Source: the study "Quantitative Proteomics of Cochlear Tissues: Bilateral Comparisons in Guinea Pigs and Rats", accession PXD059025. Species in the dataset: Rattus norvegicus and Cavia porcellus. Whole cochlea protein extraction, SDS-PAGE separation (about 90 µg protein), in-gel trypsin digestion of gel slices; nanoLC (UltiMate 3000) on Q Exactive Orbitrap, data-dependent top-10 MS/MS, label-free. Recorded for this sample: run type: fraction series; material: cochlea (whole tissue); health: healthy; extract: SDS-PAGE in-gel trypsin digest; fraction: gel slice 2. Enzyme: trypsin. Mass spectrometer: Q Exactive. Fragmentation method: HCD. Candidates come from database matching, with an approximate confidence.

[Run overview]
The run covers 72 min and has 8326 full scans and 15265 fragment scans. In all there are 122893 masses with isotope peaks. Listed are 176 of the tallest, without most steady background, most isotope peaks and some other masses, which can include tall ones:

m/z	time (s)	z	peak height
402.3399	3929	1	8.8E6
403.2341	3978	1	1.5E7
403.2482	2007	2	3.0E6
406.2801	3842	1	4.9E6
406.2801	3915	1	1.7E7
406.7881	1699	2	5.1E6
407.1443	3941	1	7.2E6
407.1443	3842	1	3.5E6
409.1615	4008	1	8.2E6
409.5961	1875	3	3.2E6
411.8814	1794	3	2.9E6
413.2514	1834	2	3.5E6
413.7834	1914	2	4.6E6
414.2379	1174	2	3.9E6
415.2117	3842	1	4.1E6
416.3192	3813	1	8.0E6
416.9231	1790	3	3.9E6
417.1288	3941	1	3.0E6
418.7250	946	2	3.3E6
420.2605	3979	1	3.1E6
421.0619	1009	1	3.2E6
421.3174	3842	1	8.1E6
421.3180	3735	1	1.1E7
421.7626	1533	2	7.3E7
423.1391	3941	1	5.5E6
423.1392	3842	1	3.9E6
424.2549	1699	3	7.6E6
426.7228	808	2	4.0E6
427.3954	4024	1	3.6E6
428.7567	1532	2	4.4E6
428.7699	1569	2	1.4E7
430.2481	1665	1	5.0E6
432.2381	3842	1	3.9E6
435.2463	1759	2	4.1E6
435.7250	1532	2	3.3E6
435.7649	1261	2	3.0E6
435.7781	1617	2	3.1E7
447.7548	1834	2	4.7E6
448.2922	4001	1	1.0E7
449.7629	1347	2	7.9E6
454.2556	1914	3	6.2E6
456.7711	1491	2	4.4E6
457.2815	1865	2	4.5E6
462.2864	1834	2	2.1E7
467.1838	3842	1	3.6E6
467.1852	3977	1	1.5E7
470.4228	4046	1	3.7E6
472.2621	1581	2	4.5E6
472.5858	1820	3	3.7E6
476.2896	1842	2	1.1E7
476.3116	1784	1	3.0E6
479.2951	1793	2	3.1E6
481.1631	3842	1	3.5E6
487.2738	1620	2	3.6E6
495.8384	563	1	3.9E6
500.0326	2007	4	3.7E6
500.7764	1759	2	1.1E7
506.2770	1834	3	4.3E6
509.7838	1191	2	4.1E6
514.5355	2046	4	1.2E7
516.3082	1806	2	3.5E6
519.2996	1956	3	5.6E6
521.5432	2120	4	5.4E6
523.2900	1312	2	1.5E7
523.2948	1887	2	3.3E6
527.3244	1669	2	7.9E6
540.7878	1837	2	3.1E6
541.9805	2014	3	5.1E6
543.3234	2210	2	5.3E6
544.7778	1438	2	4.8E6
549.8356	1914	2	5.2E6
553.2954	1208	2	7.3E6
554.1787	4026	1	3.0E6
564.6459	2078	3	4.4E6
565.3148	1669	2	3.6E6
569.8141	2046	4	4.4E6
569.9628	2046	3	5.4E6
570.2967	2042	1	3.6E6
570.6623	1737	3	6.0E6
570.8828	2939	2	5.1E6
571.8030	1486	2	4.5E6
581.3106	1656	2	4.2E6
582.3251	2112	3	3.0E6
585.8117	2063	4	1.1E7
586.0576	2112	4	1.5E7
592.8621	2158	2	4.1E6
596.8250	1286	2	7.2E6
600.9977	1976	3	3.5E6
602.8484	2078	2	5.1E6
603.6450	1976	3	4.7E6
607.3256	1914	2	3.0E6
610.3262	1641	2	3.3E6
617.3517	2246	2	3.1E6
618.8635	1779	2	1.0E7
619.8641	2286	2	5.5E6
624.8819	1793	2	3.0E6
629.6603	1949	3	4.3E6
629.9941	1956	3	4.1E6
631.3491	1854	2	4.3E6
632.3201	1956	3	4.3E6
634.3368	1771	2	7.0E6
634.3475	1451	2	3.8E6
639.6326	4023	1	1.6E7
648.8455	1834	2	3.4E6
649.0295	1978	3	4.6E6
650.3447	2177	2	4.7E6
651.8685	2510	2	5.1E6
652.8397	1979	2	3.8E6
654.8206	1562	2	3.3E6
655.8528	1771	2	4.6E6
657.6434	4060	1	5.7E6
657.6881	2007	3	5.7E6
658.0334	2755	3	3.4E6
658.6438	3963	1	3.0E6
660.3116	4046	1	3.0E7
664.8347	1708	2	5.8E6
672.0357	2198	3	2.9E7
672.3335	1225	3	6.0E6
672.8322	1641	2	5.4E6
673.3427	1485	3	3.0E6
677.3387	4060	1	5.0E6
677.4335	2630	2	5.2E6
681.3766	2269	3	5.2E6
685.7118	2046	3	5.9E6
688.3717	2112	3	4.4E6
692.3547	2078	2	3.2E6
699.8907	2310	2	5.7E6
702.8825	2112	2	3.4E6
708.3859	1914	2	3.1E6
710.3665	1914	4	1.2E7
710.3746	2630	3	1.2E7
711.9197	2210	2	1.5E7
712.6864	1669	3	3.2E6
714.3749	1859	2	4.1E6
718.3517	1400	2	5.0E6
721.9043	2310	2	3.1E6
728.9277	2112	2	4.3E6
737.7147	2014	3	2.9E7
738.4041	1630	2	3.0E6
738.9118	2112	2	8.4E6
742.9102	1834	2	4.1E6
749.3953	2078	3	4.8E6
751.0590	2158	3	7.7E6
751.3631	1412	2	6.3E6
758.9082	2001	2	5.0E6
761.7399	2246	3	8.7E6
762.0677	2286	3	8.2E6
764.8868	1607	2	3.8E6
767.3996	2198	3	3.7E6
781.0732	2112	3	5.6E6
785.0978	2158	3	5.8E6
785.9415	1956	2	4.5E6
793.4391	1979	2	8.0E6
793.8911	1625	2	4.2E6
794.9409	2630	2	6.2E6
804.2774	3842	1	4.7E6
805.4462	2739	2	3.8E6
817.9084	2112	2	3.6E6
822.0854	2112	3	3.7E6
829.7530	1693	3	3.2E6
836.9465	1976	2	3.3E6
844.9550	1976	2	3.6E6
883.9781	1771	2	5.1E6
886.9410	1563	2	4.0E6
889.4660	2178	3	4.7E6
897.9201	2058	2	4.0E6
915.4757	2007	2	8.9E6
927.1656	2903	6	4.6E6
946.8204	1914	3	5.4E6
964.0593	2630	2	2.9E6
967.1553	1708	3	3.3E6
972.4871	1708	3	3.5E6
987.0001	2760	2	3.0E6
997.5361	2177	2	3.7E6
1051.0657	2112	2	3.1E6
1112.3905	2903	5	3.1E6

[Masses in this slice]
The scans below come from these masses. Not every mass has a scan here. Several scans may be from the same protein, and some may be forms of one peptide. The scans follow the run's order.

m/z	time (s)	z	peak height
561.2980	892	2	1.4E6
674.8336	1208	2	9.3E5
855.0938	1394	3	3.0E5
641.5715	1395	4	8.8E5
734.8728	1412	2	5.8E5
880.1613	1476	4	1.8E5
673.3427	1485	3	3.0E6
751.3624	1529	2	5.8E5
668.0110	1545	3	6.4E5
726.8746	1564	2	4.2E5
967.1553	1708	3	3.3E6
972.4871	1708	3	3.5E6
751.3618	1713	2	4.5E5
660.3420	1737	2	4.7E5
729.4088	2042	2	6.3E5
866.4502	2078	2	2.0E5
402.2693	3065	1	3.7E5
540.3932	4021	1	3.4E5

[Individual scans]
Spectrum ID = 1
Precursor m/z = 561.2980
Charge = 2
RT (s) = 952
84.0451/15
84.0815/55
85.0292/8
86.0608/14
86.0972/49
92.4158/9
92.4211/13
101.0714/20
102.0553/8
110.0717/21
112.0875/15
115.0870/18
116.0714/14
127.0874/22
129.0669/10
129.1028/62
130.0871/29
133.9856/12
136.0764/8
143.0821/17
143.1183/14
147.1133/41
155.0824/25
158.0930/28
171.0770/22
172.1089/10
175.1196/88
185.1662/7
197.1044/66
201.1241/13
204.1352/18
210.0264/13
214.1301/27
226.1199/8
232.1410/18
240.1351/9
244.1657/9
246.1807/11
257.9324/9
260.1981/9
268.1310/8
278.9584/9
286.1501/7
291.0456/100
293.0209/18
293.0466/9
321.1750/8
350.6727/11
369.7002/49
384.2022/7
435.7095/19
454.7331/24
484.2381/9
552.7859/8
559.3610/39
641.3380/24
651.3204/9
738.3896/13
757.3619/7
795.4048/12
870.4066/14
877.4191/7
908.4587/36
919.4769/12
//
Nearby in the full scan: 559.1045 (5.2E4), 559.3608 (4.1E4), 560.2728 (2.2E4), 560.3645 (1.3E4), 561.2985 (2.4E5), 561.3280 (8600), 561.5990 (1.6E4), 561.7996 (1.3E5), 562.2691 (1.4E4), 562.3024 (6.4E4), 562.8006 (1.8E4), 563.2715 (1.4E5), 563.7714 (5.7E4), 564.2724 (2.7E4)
Fragment assignments:
| m/z | ion |
|---|---|
| 112.0875 | immonium R-NH3 |
| 158.0930 | y1-NH3 |
| 175.1196 | y1 |
| 197.1044 | b2-NH3 |
| 214.1301 | b2 |
| 226.1199 | internal GPA |
| 268.1310 | internal P[Oxidation]GP |
| 286.1501 | y3-NH3 |
| 321.1750 | y7++ |
| 369.7002 | y8++ |
| 384.2022 | b4 |
| 454.7331 | y10++ |
| 552.7859 | parent-NH3++ |
| 641.3380 | y7 |
| 651.3204 | b7 |
| 738.3896 | y8 |
| 795.4048 | y9 |
| 908.4587 | y10 |
Interpretation: GRP[Oxidation]GPP[Oxidation]GPAGAR, likely
From: Collagen type I alpha 1 chain (COL1A1, H0V0L8, Cavia porcellus), if the peptide is right

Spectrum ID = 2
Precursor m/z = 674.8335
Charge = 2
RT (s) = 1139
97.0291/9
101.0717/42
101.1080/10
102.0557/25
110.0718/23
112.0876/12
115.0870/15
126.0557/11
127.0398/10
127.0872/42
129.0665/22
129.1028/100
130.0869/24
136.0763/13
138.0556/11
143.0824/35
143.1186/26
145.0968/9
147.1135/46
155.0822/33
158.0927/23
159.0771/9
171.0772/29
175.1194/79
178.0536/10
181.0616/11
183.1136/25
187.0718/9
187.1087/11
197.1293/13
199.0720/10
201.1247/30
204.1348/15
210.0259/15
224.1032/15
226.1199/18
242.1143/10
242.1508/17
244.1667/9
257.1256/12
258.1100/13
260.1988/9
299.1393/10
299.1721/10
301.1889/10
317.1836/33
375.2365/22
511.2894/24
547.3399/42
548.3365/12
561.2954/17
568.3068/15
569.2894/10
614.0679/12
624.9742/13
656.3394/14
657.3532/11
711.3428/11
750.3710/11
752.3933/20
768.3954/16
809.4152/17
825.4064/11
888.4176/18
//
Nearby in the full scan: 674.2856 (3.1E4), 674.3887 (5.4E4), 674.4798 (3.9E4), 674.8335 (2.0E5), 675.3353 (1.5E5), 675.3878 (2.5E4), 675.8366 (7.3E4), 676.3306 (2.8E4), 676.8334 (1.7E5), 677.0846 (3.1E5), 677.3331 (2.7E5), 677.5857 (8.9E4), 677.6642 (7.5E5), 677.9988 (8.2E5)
Fragment assignments:
| m/z | ion |
|---|---|
| 101.0717 | immonium Q |
| 101.1080 | immonium K |
| 127.0872 | a2 |
| 129.1028 | y1-H2O |
| 130.0869 | y1-NH3 |
| 147.1135 | y1 |
| 155.0822 | b2 |
| 224.1032 | b3-H2O |
| 242.1143 | b3 |
| 244.1667 | y2 |
| 258.1100 | internal SGP[Oxidation] |
| 299.1393 | b4 |
| 301.1889 | y3 |
| 511.2894 | y5 |
| 568.3068 | y6 |
| 752.3933 | y8 |
| 809.4152 | y9 |
Interpretation: GPSGP[Oxidation]QGPSGPP[Oxidation]GPK, toss-up or GPSGPQGP[Oxidation]SGPP[Oxidation]GPK, long shot
Same sequence; the site is what is uncertain.
From: Collagen type I alpha 1 chain (COL1A1, H0V0L8, Cavia porcellus), if the peptide is right

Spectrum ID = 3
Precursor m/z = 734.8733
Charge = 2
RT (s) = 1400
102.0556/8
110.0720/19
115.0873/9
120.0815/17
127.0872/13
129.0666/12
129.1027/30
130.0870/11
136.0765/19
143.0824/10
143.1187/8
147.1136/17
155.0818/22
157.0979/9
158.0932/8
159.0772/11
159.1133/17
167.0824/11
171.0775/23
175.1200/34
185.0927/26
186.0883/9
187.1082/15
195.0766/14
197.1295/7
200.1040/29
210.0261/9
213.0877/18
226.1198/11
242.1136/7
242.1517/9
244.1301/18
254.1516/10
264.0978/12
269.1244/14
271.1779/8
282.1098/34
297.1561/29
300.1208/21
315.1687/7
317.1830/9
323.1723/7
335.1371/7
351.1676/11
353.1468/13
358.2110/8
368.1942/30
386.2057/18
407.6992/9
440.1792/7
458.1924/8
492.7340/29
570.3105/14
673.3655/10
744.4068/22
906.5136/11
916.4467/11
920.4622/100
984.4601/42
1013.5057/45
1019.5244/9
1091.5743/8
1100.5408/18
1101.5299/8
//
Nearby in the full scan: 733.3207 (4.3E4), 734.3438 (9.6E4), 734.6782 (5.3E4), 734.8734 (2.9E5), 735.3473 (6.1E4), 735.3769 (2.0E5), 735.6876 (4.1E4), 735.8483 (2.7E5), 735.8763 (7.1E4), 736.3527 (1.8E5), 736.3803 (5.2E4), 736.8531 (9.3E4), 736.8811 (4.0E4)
Fragment assignments:
| m/z | ion |
|---|---|
| 158.0932 | y1-NH3 |
| 159.1133 | a2 |
| 175.1200 | y1 |
| 187.1082 | b2 |
| 200.1040 | internal GAA |
| 226.1198 | b3-H2O |
| 242.1136 | internal GPS |
| 242.1517 | internal AAV |
| 244.1301 | b3 |
| 297.1561 | b4-H2O |
| 315.1687 | b4 |
| 358.2110 | a5 |
| 368.1942 | b5-H2O |
| 386.2057 | b5 |
| 407.6992 | y8++ |
| 492.7340 | y10++ |
| 920.4622 | y10-CH4SO |
| 984.4601 | y10 |
| 1019.5244 | y11-CH4SO |
Interpretation: SVGAAVP[Oxidation]GPM[Oxidation]GPSGPR, toss-up or SVGAAVP[Oxidation]GP[Oxidation]MGPSGPR, long shot
Same sequence; the site is what is uncertain.
From: Collagen type I alpha 1 chain (COL1A1, H0V0L8, Cavia porcellus), if the peptide is right

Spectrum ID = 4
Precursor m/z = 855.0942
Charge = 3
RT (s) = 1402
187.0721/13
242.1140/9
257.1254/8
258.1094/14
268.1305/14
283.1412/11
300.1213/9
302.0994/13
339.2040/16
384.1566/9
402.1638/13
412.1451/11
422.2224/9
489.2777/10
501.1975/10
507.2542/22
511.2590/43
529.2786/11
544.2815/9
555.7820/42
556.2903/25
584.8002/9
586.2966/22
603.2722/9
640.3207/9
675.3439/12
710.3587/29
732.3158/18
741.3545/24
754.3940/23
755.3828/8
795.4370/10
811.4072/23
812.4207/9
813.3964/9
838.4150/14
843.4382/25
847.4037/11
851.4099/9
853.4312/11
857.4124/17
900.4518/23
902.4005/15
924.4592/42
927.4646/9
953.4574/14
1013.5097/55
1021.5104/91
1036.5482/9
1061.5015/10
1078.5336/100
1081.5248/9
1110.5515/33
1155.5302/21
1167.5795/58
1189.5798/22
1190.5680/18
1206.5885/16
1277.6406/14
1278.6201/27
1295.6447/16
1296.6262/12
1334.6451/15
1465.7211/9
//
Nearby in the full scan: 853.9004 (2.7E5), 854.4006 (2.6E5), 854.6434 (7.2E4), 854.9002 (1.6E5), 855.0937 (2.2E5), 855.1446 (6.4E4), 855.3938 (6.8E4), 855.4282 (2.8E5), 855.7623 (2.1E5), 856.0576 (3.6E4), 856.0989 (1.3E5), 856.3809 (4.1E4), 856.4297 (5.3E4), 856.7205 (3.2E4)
Fragment assignments:
| m/z | ion |
|---|---|
| 258.1094 | internal AGE |
| 268.1305 | internal GPP[Oxidation] |
| 283.1412 | internal QGP |
| 300.1213 | internal GEP[Oxidation] |
| 384.1566 | b5-H2O |
| 402.1638 | b5 |
| 422.2224 | y8++ |
| 489.2777 | y4 |
| 507.2542 | y10++ |
| 555.7820 | y11++ |
| 675.3439 | y6 |
| 843.4382 | y8 |
| 900.4518 | y9 |
| 924.4592 | y19++ |
| 1013.5097 | y10 |
| 1081.5248 | y22++ |
| 1110.5515 | y11 |
| 1155.5302 | b13 |
| 1167.5795 | y12 |
| 1277.6406 | y13-H2O |
| 1278.6201 | y13-NH3 |
| 1295.6447 | y13 |
| 1465.7211 | y15 |
Interpretation: GDTGAKGEP[Oxidation]GP[Oxidation]VGIQGPP[Oxidation]GPAGEEGKR, long shot
From: Collagen type I alpha 1 chain (COL1A1, H0V0L8, Cavia porcellus), if the peptide is right

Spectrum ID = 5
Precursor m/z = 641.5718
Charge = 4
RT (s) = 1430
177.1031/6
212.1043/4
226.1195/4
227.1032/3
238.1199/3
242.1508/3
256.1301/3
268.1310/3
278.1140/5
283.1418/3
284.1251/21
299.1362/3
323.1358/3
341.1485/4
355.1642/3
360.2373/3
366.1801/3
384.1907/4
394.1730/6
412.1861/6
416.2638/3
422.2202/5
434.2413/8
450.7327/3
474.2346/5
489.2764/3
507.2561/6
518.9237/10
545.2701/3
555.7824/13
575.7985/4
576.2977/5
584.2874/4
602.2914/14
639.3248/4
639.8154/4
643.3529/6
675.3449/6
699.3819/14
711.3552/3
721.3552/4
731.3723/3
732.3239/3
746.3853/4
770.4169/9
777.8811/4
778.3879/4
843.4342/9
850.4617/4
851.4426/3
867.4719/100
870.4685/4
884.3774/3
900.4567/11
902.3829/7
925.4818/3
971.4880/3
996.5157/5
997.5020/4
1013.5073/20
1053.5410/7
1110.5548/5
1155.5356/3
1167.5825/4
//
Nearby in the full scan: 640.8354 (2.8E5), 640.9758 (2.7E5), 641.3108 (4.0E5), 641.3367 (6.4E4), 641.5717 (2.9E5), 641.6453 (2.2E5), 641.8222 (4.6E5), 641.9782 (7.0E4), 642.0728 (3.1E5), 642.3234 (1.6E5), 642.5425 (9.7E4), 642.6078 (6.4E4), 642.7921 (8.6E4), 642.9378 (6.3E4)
Fragment assignments: nothing assigned
Interpretation: no confident match

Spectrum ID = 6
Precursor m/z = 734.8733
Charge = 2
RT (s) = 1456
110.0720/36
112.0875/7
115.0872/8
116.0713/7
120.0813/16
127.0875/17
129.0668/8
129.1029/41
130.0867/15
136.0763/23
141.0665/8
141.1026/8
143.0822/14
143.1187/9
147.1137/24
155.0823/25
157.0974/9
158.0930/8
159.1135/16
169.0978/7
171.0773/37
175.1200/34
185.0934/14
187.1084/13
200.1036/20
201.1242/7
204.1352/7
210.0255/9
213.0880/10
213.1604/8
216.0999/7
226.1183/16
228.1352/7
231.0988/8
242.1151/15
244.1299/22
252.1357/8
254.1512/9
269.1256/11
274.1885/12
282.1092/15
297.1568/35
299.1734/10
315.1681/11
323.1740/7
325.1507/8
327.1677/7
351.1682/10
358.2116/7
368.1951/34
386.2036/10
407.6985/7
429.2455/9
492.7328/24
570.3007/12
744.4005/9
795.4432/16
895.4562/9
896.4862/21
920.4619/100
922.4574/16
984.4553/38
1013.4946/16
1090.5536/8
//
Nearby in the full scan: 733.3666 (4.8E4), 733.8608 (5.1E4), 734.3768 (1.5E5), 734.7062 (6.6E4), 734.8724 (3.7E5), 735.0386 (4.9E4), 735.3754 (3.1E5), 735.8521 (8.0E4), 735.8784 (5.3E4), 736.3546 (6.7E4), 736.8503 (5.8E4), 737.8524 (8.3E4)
Fragment assignments:
| m/z | ion |
|---|---|
| 112.0875 | immonium R-NH3 |
| 158.0930 | y1-NH3 |
| 159.1135 | a2 |
| 169.0978 | b2-H2O |
| 175.1200 | y1 |
| 187.1084 | b2 |
| 200.1036 | internal GAA |
| 226.1183 | b3-H2O |
| 228.1352 | internal VGA |
| 242.1151 | internal GPS |
| 244.1299 | b3 |
| 297.1568 | b4-H2O |
| 299.1734 | internal VGAA |
| 315.1681 | b4 |
| 358.2116 | a5 |
| 368.1951 | b5-H2O |
| 386.2036 | b5 |
| 407.6985 | y8++ |
| 492.7328 | y10++ |
| 570.3007 | y6 |
| 920.4619 | y10-CH4SO |
| 984.4553 | y10 |
Interpretation: SVGAAVP[Oxidation]GPM[Oxidation]GPSGPR, toss-up or SVGAAVP[Oxidation]GP[Oxidation]MGPSGPR, long shot
Same sequence; the site is what is uncertain.
From: Collagen type I alpha 1 chain (COL1A1, H0V0L8, Cavia porcellus), if the peptide is right

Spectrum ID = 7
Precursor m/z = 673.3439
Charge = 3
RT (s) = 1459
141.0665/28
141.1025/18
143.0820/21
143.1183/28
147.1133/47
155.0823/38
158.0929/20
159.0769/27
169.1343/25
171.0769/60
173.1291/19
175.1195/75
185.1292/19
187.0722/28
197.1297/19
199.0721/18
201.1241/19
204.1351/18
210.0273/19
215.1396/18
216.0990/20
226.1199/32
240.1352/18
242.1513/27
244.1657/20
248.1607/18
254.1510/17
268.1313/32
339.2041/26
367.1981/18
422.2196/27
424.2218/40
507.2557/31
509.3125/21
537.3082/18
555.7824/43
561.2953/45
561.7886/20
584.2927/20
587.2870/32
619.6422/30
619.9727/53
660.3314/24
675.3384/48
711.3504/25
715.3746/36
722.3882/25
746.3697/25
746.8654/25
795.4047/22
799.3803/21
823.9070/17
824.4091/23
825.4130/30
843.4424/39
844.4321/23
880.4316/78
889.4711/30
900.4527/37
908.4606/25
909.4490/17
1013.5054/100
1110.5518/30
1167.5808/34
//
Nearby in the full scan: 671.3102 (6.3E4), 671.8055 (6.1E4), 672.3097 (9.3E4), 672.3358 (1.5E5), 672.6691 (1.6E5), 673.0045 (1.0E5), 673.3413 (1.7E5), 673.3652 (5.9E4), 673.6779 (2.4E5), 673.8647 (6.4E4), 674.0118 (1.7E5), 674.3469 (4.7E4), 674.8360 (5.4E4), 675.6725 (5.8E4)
Fragment assignments:
| m/z | ion |
|---|---|
| 158.0929 | y1-NH3 |
| 159.0769 | a2 |
| 175.1195 | y1 |
| 187.0722 | b2 |
| 226.1199 | internal GPA |
| 254.1510 | internal GPV |
| 268.1313 | internal P[Oxidation]GP |
| 367.1981 | internal P[Oxidation]GPV |
| 422.2196 | y8++ |
| 424.2218 | internal P[Oxidation]GPVG |
| 507.2557 | y10++ |
| 537.3082 | internal P[Oxidation]GPVGI |
| 555.7824 | y11++ |
| 584.2927 | y12++ |
| 675.3384 | y6 |
| 746.3697 | y7 |
| 825.4130 | y8-H2O |
| 843.4424 | y8 |
| 900.4527 | y9 |
| 908.4606 | b10 |
| 1013.5054 | y10 |
| 1110.5518 | y11 |
| 1167.5808 | y12 |
Interpretation: GEP[Oxidation]GPVGIQGPP[Oxidation]GPAGEEGKR, long shot
From: Collagen type I alpha 1 chain (COL1A1, H0V0L8, Cavia porcellus), if the peptide is right

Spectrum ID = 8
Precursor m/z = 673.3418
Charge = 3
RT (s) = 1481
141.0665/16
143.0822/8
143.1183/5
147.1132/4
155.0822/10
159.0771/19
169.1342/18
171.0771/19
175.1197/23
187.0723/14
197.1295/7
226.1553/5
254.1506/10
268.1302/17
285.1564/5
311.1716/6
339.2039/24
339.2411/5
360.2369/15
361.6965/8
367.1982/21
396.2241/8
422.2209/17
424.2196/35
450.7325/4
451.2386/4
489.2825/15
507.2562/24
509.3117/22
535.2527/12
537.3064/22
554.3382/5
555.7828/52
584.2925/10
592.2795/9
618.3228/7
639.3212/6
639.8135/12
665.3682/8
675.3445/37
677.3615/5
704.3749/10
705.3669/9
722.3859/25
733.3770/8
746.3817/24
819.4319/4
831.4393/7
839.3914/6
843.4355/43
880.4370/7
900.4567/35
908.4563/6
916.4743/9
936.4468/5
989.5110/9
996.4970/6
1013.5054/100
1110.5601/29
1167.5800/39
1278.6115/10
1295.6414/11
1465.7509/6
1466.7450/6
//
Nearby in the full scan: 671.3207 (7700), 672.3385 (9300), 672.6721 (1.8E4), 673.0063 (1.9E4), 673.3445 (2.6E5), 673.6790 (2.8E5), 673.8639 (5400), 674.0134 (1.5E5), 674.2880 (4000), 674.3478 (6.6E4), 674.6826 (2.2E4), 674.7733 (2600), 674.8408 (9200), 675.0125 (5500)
Fragment assignments:
| m/z | ion |
|---|---|
| 143.0822 | internal P[Oxidation]G-CO |
| 155.0822 | internal GP |
| 159.0771 | a2 |
| 169.1342 | internal PV-CO |
| 171.0771 | internal P[Oxidation]G |
| 175.1197 | y1 |
| 187.0723 | b2 |
| 197.1295 | internal PV |
| 254.1506 | internal GPV |
| 268.1302 | internal P[Oxidation]GP |
| 311.1716 | internal GPVG |
| 360.2369 | y3 |
| 367.1982 | internal P[Oxidation]GPV |
| 396.2241 | internal IQGP |
| 422.2209 | y8++ |
| 424.2196 | internal P[Oxidation]GPVG |
| 450.7325 | y9++ |
| 451.2386 | y9++ isotope |
| 489.2825 | y4 |
| 507.2562 | y10++ |
| 535.2527 | b6-H2O |
| 537.3064 | internal P[Oxidation]GPVGI |
| 555.7828 | y11++ |
| 584.2925 | y12++ |
| 592.2795 | b7-H2O |
| 618.3228 | y5 |
| 639.3212 | y13-H2O++ |
| 639.8135 | y13-NH3++ |
| 675.3445 | y6 |
| 733.3770 | y15++ |
| 746.3817 | y7 |
| 831.4393 | y17++ |
| 843.4355 | y8 |
| 900.4567 | y9 |
| 908.4563 | b10 |
| 916.4743 | y19++ |
| 1013.5054 | y10 |
| 1110.5601 | y11 |
| 1167.5800 | y12 |
| 1278.6115 | y13-NH3 |
| 1295.6414 | y13 |
| 1465.7509 | y15 |
| 1466.7450 | y15 isotope |
Interpretation: GEP[Oxidation]GPVGIQGPP[Oxidation]GPAGEEGKR, likely
From: Collagen type I alpha 1 chain (COL1A1, H0V0L8, Cavia porcellus), if the peptide is right

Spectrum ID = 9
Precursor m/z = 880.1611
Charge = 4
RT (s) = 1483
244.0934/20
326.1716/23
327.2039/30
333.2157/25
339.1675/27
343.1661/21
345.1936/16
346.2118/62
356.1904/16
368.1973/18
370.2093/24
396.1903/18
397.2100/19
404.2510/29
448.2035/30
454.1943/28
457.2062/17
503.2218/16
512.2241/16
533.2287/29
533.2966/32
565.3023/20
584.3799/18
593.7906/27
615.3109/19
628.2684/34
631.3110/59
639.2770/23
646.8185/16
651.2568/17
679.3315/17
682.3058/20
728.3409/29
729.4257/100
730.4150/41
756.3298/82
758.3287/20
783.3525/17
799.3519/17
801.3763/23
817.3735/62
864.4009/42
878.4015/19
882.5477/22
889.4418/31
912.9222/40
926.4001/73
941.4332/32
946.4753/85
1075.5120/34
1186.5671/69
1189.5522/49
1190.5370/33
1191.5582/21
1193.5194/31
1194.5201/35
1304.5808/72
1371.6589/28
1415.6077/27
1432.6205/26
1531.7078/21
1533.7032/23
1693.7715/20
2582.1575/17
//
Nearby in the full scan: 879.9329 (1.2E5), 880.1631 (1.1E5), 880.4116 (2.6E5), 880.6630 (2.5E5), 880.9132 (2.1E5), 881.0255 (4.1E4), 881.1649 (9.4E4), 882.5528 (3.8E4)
Fragment assignments:
| m/z | ion |
|---|---|
| 244.0934 | internal GAD |
| 339.1675 | internal P[Oxidation]GPA |
| 346.2118 | y4 |
| 370.2093 | internal P[Oxidation]GAK |
| 396.1903 | y13+++ |
| 454.1943 | internal PP[Oxidation]GAD |
| 503.2218 | b11-H2O++ |
| 512.2241 | b11++ |
| 593.7906 | y13++ |
| 628.2684 | internal P[Oxidation]GDRGE |
| 631.3110 | y7 |
| 756.3298 | b8 |
| 783.3525 | b17++ |
| 799.3519 | y9-H2O |
| 817.3735 | y9 |
| 864.4009 | y19++ |
| 912.9222 | y20++ |
| 926.4001 | b10 |
| 941.4332 | y21++ |
| 1186.5671 | y13 |
| 1191.5582 | y27++ |
| 1193.5194 | b13 |
| 1194.5201 | b13 isotope |
| 1371.6589 | y15 |
| 1693.7715 | b19 |
Interpretation: GAP[Oxidation]GDRGEP[Oxidation]GPP[Oxidation]GPAGFAGPP[Oxidation]GADGQP[Oxidation]GAKGEP[Oxidation]GDAGAK, toss-up
From: Collagen type I alpha 1 chain (COL1A1, H0V0L8, Cavia porcellus), if the peptide is right

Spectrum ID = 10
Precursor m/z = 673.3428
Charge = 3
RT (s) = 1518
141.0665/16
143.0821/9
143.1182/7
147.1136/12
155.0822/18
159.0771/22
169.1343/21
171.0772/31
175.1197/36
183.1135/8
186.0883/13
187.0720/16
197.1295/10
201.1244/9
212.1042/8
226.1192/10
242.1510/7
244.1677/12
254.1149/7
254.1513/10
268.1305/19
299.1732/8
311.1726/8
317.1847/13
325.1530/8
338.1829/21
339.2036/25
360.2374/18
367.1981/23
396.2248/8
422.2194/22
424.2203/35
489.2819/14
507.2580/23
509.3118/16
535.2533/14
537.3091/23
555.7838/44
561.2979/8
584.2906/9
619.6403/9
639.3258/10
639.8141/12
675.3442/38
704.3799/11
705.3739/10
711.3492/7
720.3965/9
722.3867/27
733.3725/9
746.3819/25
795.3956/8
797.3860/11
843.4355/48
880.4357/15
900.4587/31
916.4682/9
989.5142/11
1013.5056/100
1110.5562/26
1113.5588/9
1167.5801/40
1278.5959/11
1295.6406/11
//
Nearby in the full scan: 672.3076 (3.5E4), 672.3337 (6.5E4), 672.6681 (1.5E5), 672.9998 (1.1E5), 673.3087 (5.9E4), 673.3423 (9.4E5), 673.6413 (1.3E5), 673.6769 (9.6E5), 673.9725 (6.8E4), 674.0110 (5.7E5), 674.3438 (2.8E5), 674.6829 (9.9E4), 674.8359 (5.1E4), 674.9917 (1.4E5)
Fragment assignments:
| m/z | ion |
|---|---|
| 143.0821 | internal P[Oxidation]G-CO |
| 155.0822 | internal GP |
| 159.0771 | a2 |
| 169.1343 | internal PV-CO |
| 171.0772 | internal P[Oxidation]G |
| 175.1197 | y1 |
| 186.0883 | internal QG |
| 187.0720 | b2 |
| 197.1295 | internal PV |
| 226.1192 | internal GPA |
| 242.1510 | internal IQ |
| 254.1513 | internal GPV |
| 268.1305 | internal P[Oxidation]GP |
| 299.1732 | internal GIQ |
| 311.1726 | internal GPVG |
| 325.1530 | internal GPP[Oxidation]G |
| 360.2374 | y3 |
| 367.1981 | internal P[Oxidation]GPV |
| 396.2248 | internal IQGP |
| 422.2194 | y8++ |
| 424.2203 | internal P[Oxidation]GPVG |
| 489.2819 | y4 |
| 507.2580 | y10++ |
| 535.2533 | b6-H2O |
| 537.3091 | internal P[Oxidation]GPVGI |
| 555.7838 | y11++ |
| 584.2906 | y12++ |
| 639.8141 | y13-NH3++ |
| 675.3442 | y6 |
| 733.3725 | y15++ |
| 746.3819 | y7 |
| 843.4355 | y8 |
| 900.4587 | y9 |
| 916.4682 | y19++ |
| 1013.5056 | y10 |
| 1110.5562 | y11 |
| 1167.5801 | y12 |
| 1295.6406 | y13 |
Interpretation: GEP[Oxidation]GPVGIQGPP[Oxidation]GPAGEEGKR, likely
From: Collagen type I alpha 1 chain (COL1A1, H0V0L8, Cavia porcellus), if the peptide is right

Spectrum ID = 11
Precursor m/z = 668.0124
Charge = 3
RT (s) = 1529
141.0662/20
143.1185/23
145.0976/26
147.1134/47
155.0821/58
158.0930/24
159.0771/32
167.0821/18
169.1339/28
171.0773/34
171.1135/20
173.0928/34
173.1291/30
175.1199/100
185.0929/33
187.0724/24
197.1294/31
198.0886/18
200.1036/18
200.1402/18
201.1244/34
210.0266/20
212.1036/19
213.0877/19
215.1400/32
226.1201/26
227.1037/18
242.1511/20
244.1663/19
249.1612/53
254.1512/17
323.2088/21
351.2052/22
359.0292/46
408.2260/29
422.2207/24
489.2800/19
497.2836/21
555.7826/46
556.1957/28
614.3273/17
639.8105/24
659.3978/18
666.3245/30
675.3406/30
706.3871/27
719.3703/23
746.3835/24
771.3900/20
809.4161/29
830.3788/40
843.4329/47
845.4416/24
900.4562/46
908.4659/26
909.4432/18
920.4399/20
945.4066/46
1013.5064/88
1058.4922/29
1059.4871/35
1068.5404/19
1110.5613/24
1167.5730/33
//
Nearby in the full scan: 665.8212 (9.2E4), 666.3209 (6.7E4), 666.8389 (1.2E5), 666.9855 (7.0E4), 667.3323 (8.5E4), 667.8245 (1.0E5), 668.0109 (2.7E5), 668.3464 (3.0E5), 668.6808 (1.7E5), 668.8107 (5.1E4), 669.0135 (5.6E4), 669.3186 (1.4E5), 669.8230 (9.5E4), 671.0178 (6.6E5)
Fragment assignments:
| m/z | ion |
|---|---|
| 158.0930 | y1-NH3 |
| 159.0771 | a2 |
| 175.1199 | y1 |
| 187.0724 | b2 |
| 226.1201 | internal GPA |
| 254.1512 | internal GPV |
| 351.2052 | internal PGPV |
| 408.2260 | internal PGPVG |
| 422.2207 | y8++ |
| 489.2800 | y4 |
| 555.7826 | y11++ |
| 639.8105 | y13-NH3++ |
| 675.3406 | y6 |
| 746.3835 | y7 |
| 843.4329 | y8 |
| 900.4562 | y9 |
| 908.4659 | y19++ |
| 1013.5064 | y10 |
| 1110.5613 | y11 |
| 1167.5730 | y12 |
Interpretation: GEPGPVGIQGPP[Oxidation]GPAGEEGKR, very likely
From: Collagen type I alpha 1 chain (COL1A1, H0V0L8, Cavia porcellus)

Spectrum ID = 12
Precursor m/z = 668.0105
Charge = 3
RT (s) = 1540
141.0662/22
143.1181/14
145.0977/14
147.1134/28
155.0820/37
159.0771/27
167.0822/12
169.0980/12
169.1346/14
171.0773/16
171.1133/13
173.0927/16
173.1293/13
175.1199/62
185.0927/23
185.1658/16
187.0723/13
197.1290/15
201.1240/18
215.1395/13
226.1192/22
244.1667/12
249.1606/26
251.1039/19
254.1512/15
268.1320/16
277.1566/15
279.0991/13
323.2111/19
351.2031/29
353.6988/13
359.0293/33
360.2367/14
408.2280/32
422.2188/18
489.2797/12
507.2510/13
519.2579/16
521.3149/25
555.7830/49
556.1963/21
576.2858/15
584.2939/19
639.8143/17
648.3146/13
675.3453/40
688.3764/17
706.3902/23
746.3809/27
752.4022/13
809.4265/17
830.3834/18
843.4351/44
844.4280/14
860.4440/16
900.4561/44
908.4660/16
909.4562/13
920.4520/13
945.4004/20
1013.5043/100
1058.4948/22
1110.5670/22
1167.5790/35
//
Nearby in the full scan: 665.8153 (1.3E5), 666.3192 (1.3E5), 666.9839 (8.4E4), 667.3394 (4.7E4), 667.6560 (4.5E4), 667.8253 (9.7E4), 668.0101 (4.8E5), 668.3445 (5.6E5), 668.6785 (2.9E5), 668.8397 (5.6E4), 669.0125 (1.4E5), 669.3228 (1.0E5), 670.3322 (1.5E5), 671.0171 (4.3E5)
Same precursor as scan 11 and at about the same time. Recurring here: scan 11's y8, y8++, y9, y10, y11, y11++, y12 and y19++.
Fragment assignments:
| m/z | ion |
|---|---|
| 143.1181 | internal GI-CO |
| 155.0820 | internal PG |
| 159.0771 | a2 |
| 169.0980 | internal PA |
| 169.1346 | internal PV-CO |
| 171.0773 | internal P[Oxidation]G |
| 171.1133 | internal GI |
| 175.1199 | y1 |
| 187.0723 | b2 |
| 197.1290 | internal PV |
| 226.1192 | internal GPA |
| 254.1512 | internal GPV |
| 268.1320 | internal GPP[Oxidation] |
| 351.2031 | internal PGPV |
| 360.2367 | y3 |
| 408.2280 | internal PGPVG |
| 422.2188 | y8++ |
| 489.2797 | y4 |
| 507.2510 | y10++ |
| 519.2579 | b6-H2O |
| 555.7830 | y11++ |
| 584.2939 | y12++ |
| 639.8143 | y13-NH3++ |
| 675.3453 | y6 |
| 746.3809 | y7 |
| 843.4351 | y8 |
| 900.4561 | y9 |
| 908.4660 | y19++ |
| 1013.5043 | y10 |
| 1110.5670 | y11 |
| 1167.5790 | y12 |
Interpretation: GEPGPVGIQGPP[Oxidation]GPAGEEGKR, very likely
From: Collagen type I alpha 1 chain (COL1A1, H0V0L8, Cavia porcellus)

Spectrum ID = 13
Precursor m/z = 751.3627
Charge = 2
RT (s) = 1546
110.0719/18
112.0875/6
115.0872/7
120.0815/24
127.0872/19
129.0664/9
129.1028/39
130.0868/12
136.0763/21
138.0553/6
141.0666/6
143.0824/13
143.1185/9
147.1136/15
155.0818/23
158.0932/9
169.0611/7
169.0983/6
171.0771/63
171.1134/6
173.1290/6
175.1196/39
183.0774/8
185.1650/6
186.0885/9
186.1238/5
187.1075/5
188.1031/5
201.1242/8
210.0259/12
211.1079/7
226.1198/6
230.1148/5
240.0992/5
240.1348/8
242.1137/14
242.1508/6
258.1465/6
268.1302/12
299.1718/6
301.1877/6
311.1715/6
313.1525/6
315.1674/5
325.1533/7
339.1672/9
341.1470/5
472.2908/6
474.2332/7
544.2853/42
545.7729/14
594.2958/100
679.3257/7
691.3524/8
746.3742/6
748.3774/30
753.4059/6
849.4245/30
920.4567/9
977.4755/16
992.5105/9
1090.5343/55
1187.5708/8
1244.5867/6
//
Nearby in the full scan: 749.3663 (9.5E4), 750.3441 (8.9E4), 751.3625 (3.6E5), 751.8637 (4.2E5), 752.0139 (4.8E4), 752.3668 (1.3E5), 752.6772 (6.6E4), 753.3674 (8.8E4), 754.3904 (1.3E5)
Fragment assignments:
| m/z | ion |
|---|---|
| 112.0875 | immonium R-NH3 |
| 115.0872 | internal AA-CO |
| 120.0815 | immonium F |
| 127.0872 | internal GP-CO |
| 129.0664 | internal GA |
| 143.0824 | internal AA |
| 155.0818 | internal GP |
| 158.0932 | y1-NH3 |
| 171.0771 | internal P[Oxidation]G |
| 175.1196 | y1 |
| 211.1079 | internal PP[Oxidation] |
| 230.1148 | a3 |
| 240.0992 | b3-H2O |
| 242.1137 | internal P[Oxidation]GA |
| 268.1302 | internal P[Oxidation]GP |
| 313.1525 | internal P[Oxidation]GAA |
| 325.1533 | internal GPP[Oxidation]G |
| 339.1672 | internal PP[Oxidation]GA |
| 544.2853 | y6 |
| 545.7729 | y12++ |
| 594.2958 | y13++ |
| 679.3257 | y15++ |
| 691.3524 | y7 |
| 748.3774 | y8 |
| 849.4245 | y9 |
| 920.4567 | y10 |
| 977.4755 | y11 |
| 1090.5343 | y12 |
| 1187.5708 | y13 |
| 1244.5867 | y14 |
Interpretation: GSP[Oxidation]GPP[Oxidation]GATGFP[Oxidation]GAAGR, likely
From: Collagen type I alpha 1 chain (COL1A1, H0V0L8, Cavia porcellus), if the peptide is right

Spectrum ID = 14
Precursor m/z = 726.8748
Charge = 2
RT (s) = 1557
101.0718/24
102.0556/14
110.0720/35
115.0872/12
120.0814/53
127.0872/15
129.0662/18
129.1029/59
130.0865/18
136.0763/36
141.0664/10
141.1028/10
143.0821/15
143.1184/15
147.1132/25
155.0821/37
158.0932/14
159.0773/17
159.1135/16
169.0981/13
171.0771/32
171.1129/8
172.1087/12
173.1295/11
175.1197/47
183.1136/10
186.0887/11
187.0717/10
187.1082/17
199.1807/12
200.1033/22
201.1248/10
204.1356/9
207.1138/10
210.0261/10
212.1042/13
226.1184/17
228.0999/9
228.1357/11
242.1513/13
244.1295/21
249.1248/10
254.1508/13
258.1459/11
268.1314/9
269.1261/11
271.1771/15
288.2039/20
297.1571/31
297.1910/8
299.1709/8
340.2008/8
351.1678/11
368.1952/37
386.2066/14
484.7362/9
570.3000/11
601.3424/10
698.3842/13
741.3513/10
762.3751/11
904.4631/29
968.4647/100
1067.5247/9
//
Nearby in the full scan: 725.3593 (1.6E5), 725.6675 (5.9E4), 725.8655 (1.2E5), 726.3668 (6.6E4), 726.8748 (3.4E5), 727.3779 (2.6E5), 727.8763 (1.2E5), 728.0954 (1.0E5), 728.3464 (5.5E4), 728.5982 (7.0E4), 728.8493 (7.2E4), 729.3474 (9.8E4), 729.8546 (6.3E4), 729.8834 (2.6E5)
Fragment assignments:
| m/z | ion |
|---|---|
| 158.0932 | y1-NH3 |
| 159.1135 | a2 |
| 169.0981 | b2-H2O |
| 175.1197 | y1 |
| 187.1082 | b2 |
| 200.1033 | internal GAA |
| 226.1184 | b3-H2O |
| 228.1357 | internal VGA |
| 242.1513 | internal AAV |
| 244.1295 | b3 |
| 254.1508 | internal VPG |
| 297.1571 | b4-H2O |
| 299.1709 | internal VGAA |
| 368.1952 | b5-H2O |
| 386.2066 | b5 |
| 484.7362 | y10++ |
| 570.3000 | y6 |
| 904.4631 | y10-CH4SO |
| 968.4647 | y10 |
| 1067.5247 | y11 |
Interpretation: SVGAAVPGPM[Oxidation]GPSGPR, very likely
From: Collagen type I alpha 1 chain (COL1A1, H0V0L8, Cavia porcellus)

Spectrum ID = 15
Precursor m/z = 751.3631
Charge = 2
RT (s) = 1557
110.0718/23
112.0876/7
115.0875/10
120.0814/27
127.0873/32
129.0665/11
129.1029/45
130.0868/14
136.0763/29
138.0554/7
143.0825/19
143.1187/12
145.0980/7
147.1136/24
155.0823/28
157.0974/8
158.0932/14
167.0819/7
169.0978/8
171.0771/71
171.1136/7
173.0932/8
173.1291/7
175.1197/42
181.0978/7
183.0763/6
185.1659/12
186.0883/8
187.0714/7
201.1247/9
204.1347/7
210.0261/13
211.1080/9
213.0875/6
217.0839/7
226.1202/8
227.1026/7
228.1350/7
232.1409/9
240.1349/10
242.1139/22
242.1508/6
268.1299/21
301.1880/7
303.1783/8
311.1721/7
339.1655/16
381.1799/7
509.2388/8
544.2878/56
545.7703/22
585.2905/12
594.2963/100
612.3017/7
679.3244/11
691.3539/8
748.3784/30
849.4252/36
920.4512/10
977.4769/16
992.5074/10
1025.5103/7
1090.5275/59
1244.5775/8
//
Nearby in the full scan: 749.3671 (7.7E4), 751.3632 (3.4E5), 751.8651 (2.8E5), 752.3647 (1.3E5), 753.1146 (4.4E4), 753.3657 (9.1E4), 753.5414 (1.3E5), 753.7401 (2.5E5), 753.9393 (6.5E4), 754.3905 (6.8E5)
Fragment assignments:
| m/z | ion |
|---|---|
| 112.0876 | immonium R-NH3 |
| 115.0875 | internal AA-CO |
| 120.0814 | immonium F |
| 127.0873 | internal GP-CO |
| 129.0665 | internal GA |
| 143.0825 | internal AA |
| 145.0980 | internal AT-CO |
| 155.0823 | internal GP |
| 158.0932 | y1-NH3 |
| 171.0771 | internal P[Oxidation]G |
| 173.0932 | internal AT |
| 175.1197 | y1 |
| 211.1080 | internal PP[Oxidation] |
| 232.1409 | y2 |
| 242.1139 | internal P[Oxidation]GA |
| 268.1299 | internal P[Oxidation]GP |
| 303.1783 | y3 |
| 339.1655 | internal PP[Oxidation]GA |
| 381.1799 | internal P[Oxidation]GPP[Oxidation] |
| 509.2388 | internal P[Oxidation]GPP[Oxidation]GA |
| 544.2878 | y6 |
| 545.7703 | y12++ |
| 585.2905 | y13-H2O++ |
| 594.2963 | y13++ |
| 679.3244 | y15++ |
| 691.3539 | y7 |
| 748.3784 | y8 |
| 849.4252 | y9 |
| 920.4512 | y10 |
| 977.4769 | y11 |
| 1090.5275 | y12 |
Interpretation: GSP[Oxidation]GPP[Oxidation]GATGFP[Oxidation]GAAGR, likely
From: Collagen type I alpha 1 chain (COL1A1, H0V0L8, Cavia porcellus), if the peptide is right

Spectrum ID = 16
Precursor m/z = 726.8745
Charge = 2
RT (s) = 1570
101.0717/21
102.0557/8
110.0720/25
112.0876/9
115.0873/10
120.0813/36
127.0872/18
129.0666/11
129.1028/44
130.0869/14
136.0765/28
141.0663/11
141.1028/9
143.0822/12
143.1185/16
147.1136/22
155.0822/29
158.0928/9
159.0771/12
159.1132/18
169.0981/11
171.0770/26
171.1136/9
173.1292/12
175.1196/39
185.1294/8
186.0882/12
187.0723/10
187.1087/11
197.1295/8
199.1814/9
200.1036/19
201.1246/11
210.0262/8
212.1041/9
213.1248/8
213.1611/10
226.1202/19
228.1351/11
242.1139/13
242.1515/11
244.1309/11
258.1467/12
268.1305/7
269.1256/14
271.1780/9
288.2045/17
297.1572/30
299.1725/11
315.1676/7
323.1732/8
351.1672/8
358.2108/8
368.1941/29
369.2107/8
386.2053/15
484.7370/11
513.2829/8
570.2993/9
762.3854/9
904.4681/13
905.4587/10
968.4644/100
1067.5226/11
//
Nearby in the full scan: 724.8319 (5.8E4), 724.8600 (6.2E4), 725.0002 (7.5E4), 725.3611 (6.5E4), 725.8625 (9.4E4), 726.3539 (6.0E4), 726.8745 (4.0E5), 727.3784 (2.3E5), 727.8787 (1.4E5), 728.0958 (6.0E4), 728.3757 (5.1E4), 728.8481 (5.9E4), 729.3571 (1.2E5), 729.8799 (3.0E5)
The same precursor as scan 14 and at about the same time. Shared peaks include scan 14's b2, b3, b5, y1, y6, y10 and y10++.
Fragment assignments:
| m/z | ion |
|---|---|
| 112.0876 | immonium R-NH3 |
| 158.0928 | y1-NH3 |
| 159.1132 | a2 |
| 169.0981 | b2-H2O |
| 175.1196 | y1 |
| 187.1087 | b2 |
| 200.1036 | internal GAA |
| 226.1202 | b3-H2O |
| 228.1351 | internal VGA |
| 242.1139 | internal GPS |
| 242.1515 | internal AAV |
| 244.1309 | b3 |
| 297.1572 | b4-H2O |
| 299.1725 | internal VGAA |
| 315.1676 | b4 |
| 358.2108 | a5 |
| 368.1941 | b5-H2O |
| 386.2053 | b5 |
| 484.7370 | y10++ |
| 513.2829 | y5 |
| 570.2993 | y6 |
| 904.4681 | y10-CH4SO |
| 968.4644 | y10 |
Interpretation: SVGAAVPGPM[Oxidation]GPSGPR, near certain
From: Collagen type I alpha 1 chain (COL1A1, H0V0L8, Cavia porcellus)

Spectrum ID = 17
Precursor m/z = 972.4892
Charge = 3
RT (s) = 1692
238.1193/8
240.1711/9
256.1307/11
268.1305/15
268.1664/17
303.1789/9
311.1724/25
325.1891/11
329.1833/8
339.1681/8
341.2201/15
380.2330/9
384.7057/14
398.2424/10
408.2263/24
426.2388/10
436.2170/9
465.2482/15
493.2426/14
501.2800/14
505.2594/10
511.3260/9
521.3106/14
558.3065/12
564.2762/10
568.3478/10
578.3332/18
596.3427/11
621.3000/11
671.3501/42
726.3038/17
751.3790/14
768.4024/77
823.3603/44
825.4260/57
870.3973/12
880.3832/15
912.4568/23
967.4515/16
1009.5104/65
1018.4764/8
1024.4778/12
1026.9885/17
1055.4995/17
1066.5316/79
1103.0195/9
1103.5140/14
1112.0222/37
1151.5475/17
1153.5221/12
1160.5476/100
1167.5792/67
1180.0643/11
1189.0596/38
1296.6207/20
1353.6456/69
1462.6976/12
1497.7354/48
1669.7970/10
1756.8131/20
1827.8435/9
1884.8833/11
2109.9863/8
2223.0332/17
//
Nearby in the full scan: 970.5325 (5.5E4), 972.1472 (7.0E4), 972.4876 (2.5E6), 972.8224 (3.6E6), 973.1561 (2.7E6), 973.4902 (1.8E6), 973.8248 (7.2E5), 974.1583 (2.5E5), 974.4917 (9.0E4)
Fragment assignments:
| m/z | ion |
|---|---|
| 238.1193 | internal TGP-H2O |
| 256.1307 | internal TGP |
| 268.1305 | internal GPP[Oxidation] |
| 268.1664 | internal GPI |
| 303.1789 | y3 |
| 311.1724 | b4-H2O |
| 325.1891 | internal GPIG |
| 329.1833 | b4 |
| 339.1681 | internal PSGP |
| 384.7057 | y8++ |
| 398.2424 | a5 |
| 408.2263 | b5-H2O |
| 426.2388 | b5 |
| 501.2800 | y5 |
| 505.2594 | y11++ |
| 521.3106 | b6-H2O |
| 558.3065 | y6 |
| 568.3478 | a7 |
| 578.3332 | b7-H2O |
| 596.3427 | b7 |
| 671.3501 | y7 |
| 751.3790 | y8-NH3 |
| 768.4024 | y8 |
| 825.4260 | y9 |
| 912.4568 | y10 |
| 1009.5104 | y11 |
| 1018.4764 | y23-NH3++ |
| 1026.9885 | y23++ |
| 1055.4995 | y24++ |
| 1066.5316 | y12 |
| 1103.0195 | y25-H2O++ |
| 1103.5140 | y25-NH3++ |
| 1112.0222 | y25++ |
| 1151.5475 | y26-H2O++ |
| 1160.5476 | y26++ |
| 1167.5792 | y13 |
| 1180.0643 | y27-H2O++ |
| 1189.0596 | y27++ |
| 1296.6207 | y14 |
| 1353.6456 | y15 |
| 2109.9863 | y24 |
| 2223.0332 | y25 |
Interpretation: GLTGPIGPP[Oxidation]GP[Oxidation]AGASGDKGETGPSGPP[Oxidation]GPTGAR, likely
From: Collagen type I alpha 1 chain (COL1A1, H0V0L8, Cavia porcellus), if the peptide is right

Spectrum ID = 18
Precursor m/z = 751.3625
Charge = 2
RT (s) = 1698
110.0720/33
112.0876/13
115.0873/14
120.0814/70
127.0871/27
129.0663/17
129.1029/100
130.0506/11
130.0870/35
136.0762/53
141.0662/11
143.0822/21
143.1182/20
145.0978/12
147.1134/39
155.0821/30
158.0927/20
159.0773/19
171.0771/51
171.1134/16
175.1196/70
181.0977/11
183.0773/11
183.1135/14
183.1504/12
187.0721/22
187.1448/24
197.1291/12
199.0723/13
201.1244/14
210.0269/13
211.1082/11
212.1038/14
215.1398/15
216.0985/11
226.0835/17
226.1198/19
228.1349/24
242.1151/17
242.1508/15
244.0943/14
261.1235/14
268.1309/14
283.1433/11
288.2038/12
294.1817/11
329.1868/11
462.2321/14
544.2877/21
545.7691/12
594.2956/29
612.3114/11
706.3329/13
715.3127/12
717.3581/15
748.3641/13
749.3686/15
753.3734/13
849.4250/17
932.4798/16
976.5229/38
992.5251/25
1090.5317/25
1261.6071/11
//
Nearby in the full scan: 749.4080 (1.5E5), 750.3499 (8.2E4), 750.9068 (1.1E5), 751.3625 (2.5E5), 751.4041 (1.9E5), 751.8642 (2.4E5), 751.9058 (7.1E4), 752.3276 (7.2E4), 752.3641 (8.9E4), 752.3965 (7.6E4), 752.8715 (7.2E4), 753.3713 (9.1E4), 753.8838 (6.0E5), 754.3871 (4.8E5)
Fragment assignments:
| m/z | ion |
|---|---|
| 112.0876 | immonium R-NH3 |
| 120.0814 | immonium F |
| 158.0927 | y1-NH3 |
| 175.1196 | y1 |
| 242.1151 | internal P[Oxidation]GA |
| 268.1309 | internal P[Oxidation]GP |
| 544.2877 | y6 |
| 545.7691 | y12++ |
| 594.2956 | y13++ |
| 849.4250 | y9 |
| 1090.5317 | y12 |
Interpretation: GSP[Oxidation]GPP[Oxidation]GATGFP[Oxidation]GAAGR, toss-up
From: Collagen type I alpha 1 chain (COL1A1, H0V0L8, Cavia porcellus), if the peptide is right

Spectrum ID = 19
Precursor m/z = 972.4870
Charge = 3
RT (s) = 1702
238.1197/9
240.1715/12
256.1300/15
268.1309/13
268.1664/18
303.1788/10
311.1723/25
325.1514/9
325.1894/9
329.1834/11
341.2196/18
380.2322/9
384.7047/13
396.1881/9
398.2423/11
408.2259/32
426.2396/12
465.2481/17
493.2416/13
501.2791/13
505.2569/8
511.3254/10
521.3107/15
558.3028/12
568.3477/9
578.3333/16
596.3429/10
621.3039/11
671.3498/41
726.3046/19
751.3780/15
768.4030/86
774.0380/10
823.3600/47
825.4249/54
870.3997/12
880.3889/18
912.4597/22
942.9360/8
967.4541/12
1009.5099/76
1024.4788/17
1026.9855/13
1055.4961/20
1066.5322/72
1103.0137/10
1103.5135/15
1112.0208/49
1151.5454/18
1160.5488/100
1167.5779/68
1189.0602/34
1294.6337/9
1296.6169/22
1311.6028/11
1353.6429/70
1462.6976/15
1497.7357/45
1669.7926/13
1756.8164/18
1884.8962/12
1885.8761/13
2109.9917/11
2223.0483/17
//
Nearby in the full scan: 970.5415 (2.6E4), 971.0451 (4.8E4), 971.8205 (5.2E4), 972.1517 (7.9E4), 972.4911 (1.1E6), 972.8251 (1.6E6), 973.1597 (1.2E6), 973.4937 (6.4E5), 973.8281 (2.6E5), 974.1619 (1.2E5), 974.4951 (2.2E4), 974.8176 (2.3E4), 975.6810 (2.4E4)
Fragment assignments:
| m/z | ion |
|---|---|
| 238.1197 | internal TGP-H2O |
| 256.1300 | internal TGP |
| 268.1309 | internal GPP[Oxidation] |
| 268.1664 | internal GPI |
| 303.1788 | y3 |
| 311.1723 | b4-H2O |
| 325.1514 | internal GPP[Oxidation]G |
| 325.1894 | internal GPIG |
| 329.1834 | b4 |
| 384.7047 | y8++ |
| 398.2423 | a5 |
| 408.2259 | b5-H2O |
| 426.2396 | b5 |
| 501.2791 | y5 |
| 505.2569 | y11++ |
| 521.3107 | b6-H2O |
| 558.3028 | y6 |
| 568.3477 | a7 |
| 578.3333 | b7-H2O |
| 596.3429 | b7 |
| 671.3498 | y7 |
| 751.3780 | y8-NH3 |
| 768.4030 | y8 |
| 825.4249 | y9 |
| 912.4597 | y10 |
| 1009.5099 | y11 |
| 1026.9855 | y23++ |
| 1055.4961 | y24++ |
| 1066.5322 | y12 |
| 1103.0137 | y25-H2O++ |
| 1103.5135 | y25-NH3++ |
| 1112.0208 | y25++ |
| 1151.5454 | y26-H2O++ |
| 1160.5488 | y26++ |
| 1167.5779 | y13 |
| 1189.0602 | y27++ |
| 1296.6169 | y14 |
| 1353.6429 | y15 |
| 2109.9917 | y24 |
| 2223.0483 | y25 |
Interpretation: GLTGPIGPP[Oxidation]GP[Oxidation]AGASGDKGETGPSGPP[Oxidation]GPTGAR, likely
From: Collagen type I alpha 1 chain (COL1A1, H0V0L8, Cavia porcellus), if the peptide is right

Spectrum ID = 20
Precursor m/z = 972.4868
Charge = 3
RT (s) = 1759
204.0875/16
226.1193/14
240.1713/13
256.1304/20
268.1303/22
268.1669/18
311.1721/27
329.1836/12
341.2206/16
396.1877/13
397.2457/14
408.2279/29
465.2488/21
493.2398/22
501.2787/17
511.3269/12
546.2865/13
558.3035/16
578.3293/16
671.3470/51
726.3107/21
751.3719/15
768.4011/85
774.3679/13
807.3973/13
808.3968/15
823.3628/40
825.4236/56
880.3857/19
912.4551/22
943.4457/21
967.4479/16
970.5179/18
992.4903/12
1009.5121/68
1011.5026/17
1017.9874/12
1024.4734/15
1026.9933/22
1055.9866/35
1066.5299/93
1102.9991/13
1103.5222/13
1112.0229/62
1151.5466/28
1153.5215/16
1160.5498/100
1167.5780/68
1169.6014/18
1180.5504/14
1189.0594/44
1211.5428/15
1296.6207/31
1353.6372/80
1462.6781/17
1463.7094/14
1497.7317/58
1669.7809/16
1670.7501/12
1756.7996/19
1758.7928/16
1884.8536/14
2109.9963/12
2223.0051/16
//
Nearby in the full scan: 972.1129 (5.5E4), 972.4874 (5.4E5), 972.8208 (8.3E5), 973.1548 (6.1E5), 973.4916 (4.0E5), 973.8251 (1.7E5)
Fragment assignments:
| m/z | ion |
|---|---|
| 256.1304 | internal TGP |
| 268.1303 | internal GPP[Oxidation] |
| 268.1669 | internal GPI |
| 311.1721 | b4-H2O |
| 329.1836 | b4 |
| 408.2279 | b5-H2O |
| 501.2787 | y5 |
| 558.3035 | y6 |
| 578.3293 | b7-H2O |
| 671.3470 | y7 |
| 751.3719 | y8-NH3 |
| 768.4011 | y8 |
| 808.3968 | y9-NH3 |
| 825.4236 | y9 |
| 912.4551 | y10 |
| 992.4903 | y11-NH3 |
| 1009.5121 | y11 |
| 1017.9874 | y23-H2O++ |
| 1026.9933 | y23++ |
| 1066.5299 | y12 |
| 1102.9991 | y25-H2O++ |
| 1103.5222 | y25-NH3++ |
| 1112.0229 | y25++ |
| 1151.5466 | y26-H2O++ |
| 1160.5498 | y26++ |
| 1167.5780 | y13 |
| 1180.5504 | y27-NH3++ |
| 1189.0594 | y27++ |
| 1296.6207 | y14 |
| 1353.6372 | y15 |
| 1463.7094 | y16-H2O |
| 2109.9963 | y24 |
| 2223.0051 | y25 |
Interpretation: GLTGPIGPP[Oxidation]GP[Oxidation]AGASGDKGETGPSGPP[Oxidation]GPTGAR, toss-up
From: Collagen type I alpha 1 chain (COL1A1, H0V0L8, Cavia porcellus), if the peptide is right

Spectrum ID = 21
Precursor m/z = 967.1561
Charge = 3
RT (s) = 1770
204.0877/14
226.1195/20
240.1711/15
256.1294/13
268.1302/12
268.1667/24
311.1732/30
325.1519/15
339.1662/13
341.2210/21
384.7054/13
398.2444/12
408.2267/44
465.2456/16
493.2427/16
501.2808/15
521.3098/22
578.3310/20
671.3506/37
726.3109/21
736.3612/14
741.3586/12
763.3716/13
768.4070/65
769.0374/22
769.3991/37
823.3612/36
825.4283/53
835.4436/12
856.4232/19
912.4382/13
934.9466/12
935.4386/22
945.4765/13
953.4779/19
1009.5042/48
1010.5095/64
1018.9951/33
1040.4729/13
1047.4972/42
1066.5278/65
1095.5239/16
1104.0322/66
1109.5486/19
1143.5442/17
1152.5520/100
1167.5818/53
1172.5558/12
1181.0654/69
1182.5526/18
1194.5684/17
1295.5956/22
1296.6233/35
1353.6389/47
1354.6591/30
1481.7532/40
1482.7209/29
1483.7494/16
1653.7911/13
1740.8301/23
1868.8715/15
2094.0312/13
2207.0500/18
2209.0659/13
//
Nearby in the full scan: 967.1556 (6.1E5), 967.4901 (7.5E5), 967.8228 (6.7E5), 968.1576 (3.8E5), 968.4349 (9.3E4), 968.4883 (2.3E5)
Fragment assignments:
| m/z | ion |
|---|---|
| 226.1195 | internal GPA |
| 256.1294 | internal TGP |
| 268.1302 | internal GPP[Oxidation] |
| 268.1667 | internal GPI |
| 311.1732 | b4-H2O |
| 325.1519 | internal GPP[Oxidation]G |
| 339.1662 | internal P[Oxidation]GPA |
| 384.7054 | y8++ |
| 408.2267 | b5-H2O |
| 493.2427 | internal PP[Oxidation]GPAG |
| 501.2808 | y5 |
| 521.3098 | b6-H2O |
| 578.3310 | b7-H2O |
| 671.3506 | y7 |
| 741.3586 | y16++ |
| 768.4070 | y8 |
| 825.4283 | y9 |
| 912.4382 | y10 |
| 934.9466 | y21++ |
| 1009.5042 | y11 |
| 1018.9951 | y23++ |
| 1047.4972 | y24++ |
| 1066.5278 | y12 |
| 1095.5239 | y25-NH3++ |
| 1104.0322 | y25++ |
| 1143.5442 | y26-H2O++ |
| 1152.5520 | y26++ |
| 1167.5818 | y13 |
| 1172.5558 | y27-NH3++ |
| 1181.0654 | y27++ |
| 1296.6233 | y14 |
| 1353.6389 | y15 |
| 1354.6591 | b32-NH3++ |
| 1481.7532 | y16 |
| 1653.7911 | y18 |
| 1740.8301 | y19 |
| 1868.8715 | y21 |
| 2094.0312 | y24 |
| 2207.0500 | y25 |
Interpretation: GLTGPIGPP[Oxidation]GPAGASGDKGETGPSGPP[Oxidation]GPTGAR, likely
From: Collagen type I alpha 1 chain (COL1A1, H0V0L8, Cavia porcellus), if the peptide is right

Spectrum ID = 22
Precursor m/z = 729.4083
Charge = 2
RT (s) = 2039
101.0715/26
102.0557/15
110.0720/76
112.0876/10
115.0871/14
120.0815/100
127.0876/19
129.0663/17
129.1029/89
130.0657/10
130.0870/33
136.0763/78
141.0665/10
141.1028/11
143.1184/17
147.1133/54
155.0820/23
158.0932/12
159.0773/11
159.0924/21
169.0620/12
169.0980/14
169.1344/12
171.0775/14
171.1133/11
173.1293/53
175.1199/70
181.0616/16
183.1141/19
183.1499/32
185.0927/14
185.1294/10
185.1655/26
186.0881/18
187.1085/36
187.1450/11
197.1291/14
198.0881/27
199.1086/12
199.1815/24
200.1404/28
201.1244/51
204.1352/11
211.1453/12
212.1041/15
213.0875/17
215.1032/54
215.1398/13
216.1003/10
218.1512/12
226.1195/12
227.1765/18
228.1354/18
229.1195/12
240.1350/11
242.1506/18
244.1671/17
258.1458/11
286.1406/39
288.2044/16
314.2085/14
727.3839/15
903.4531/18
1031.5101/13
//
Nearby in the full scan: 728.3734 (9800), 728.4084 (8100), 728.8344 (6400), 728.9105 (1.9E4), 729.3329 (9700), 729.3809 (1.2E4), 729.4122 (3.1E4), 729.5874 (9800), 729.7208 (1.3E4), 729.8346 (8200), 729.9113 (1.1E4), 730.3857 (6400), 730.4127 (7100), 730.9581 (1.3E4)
Fragment assignments:
| m/z | ion |
|---|---|
| 101.0715 | immonium Q |
| 102.0557 | immonium E |
| 112.0876 | immonium R-NH3 |
| 158.0932 | y1-NH3 |
| 173.1293 | a2 |
| 175.1199 | y1 |
| 183.1141 | b2-H2O |
| 201.1244 | b2 |
| 288.2044 | y2 |
| 314.2085 | b3 |
| 903.4531 | y8 |
| 1031.5101 | y9 |
Interpretation: SLLLQGSNDIELR, very likely
From: Collagen type I alpha 1 chain (COL1A1, H0V0L8, Cavia porcellus)

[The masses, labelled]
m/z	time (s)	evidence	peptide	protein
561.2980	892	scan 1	GRP[Oxidation]GPP[Oxidation]GPAGAR (uncertain)	COL1A1, if the peptide is right
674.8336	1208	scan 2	GPSGP[Oxidation]QGPSGPP[Oxidation]GPK (only a guess)	COL1A1, if the peptide is right
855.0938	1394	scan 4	GDTGAKGEP[Oxidation]GP[Oxidation]VGIQGPP[Oxidation]GPAGEEGKR (only a guess)	COL1A1, if the peptide is right
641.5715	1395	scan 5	unknown	-
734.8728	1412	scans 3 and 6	SVGAAVP[Oxidation]GPM[Oxidation]GPSGPR (uncertain)	COL1A1, if the peptide is right
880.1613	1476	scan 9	GAP[Oxidation]GDRGEP[Oxidation]GPP[Oxidation]GPAGFAGPP[Oxidation]GADGQP[Oxidation]GAKGEP[Oxidation]GDAGAK (only a guess)	COL1A1, if the peptide is right
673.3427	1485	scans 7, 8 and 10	GEP[Oxidation]GPVGIQGPP[Oxidation]GPAGEEGKR (uncertain)	COL1A1, if the peptide is right
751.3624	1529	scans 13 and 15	GSP[Oxidation]GPP[Oxidation]GATGFP[Oxidation]GAAGR (uncertain)	COL1A1, if the peptide is right
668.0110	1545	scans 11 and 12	GEPGPVGIQGPP[Oxidation]GPAGEEGKR	COL1A1
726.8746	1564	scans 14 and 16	SVGAAVPGPM[Oxidation]GPSGPR	COL1A1
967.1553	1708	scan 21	GLTGPIGPP[Oxidation]GPAGASGDKGETGPSGPP[Oxidation]GPTGAR (uncertain)	COL1A1, if the peptide is right
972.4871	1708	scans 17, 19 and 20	GLTGPIGPP[Oxidation]GP[Oxidation]AGASGDKGETGPSGPP[Oxidation]GPTGAR (uncertain)	COL1A1, if the peptide is right
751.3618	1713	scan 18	GSP[Oxidation]GPP[Oxidation]GATGFP[Oxidation]GAAGR (only a guess)	COL1A1, if the peptide is right
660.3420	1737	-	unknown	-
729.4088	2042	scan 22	SLLLQGSNDIELR	COL1A1
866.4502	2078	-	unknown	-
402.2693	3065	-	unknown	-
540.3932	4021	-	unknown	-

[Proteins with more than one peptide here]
- Scans 11, 12, 14, 16 and 22: 3 peptides of Collagen type I alpha 1 chain (COL1A1, H0V0L8, Cavia porcellus). These scans cover residues 162-177, 439-459 and 1377-1389 of its 1454 residues. Scans 1, 2, 3, 4, 6, 7, 8, 9, 10, 13, 15, 17, 18, 19, 20 and 21 may belong here too.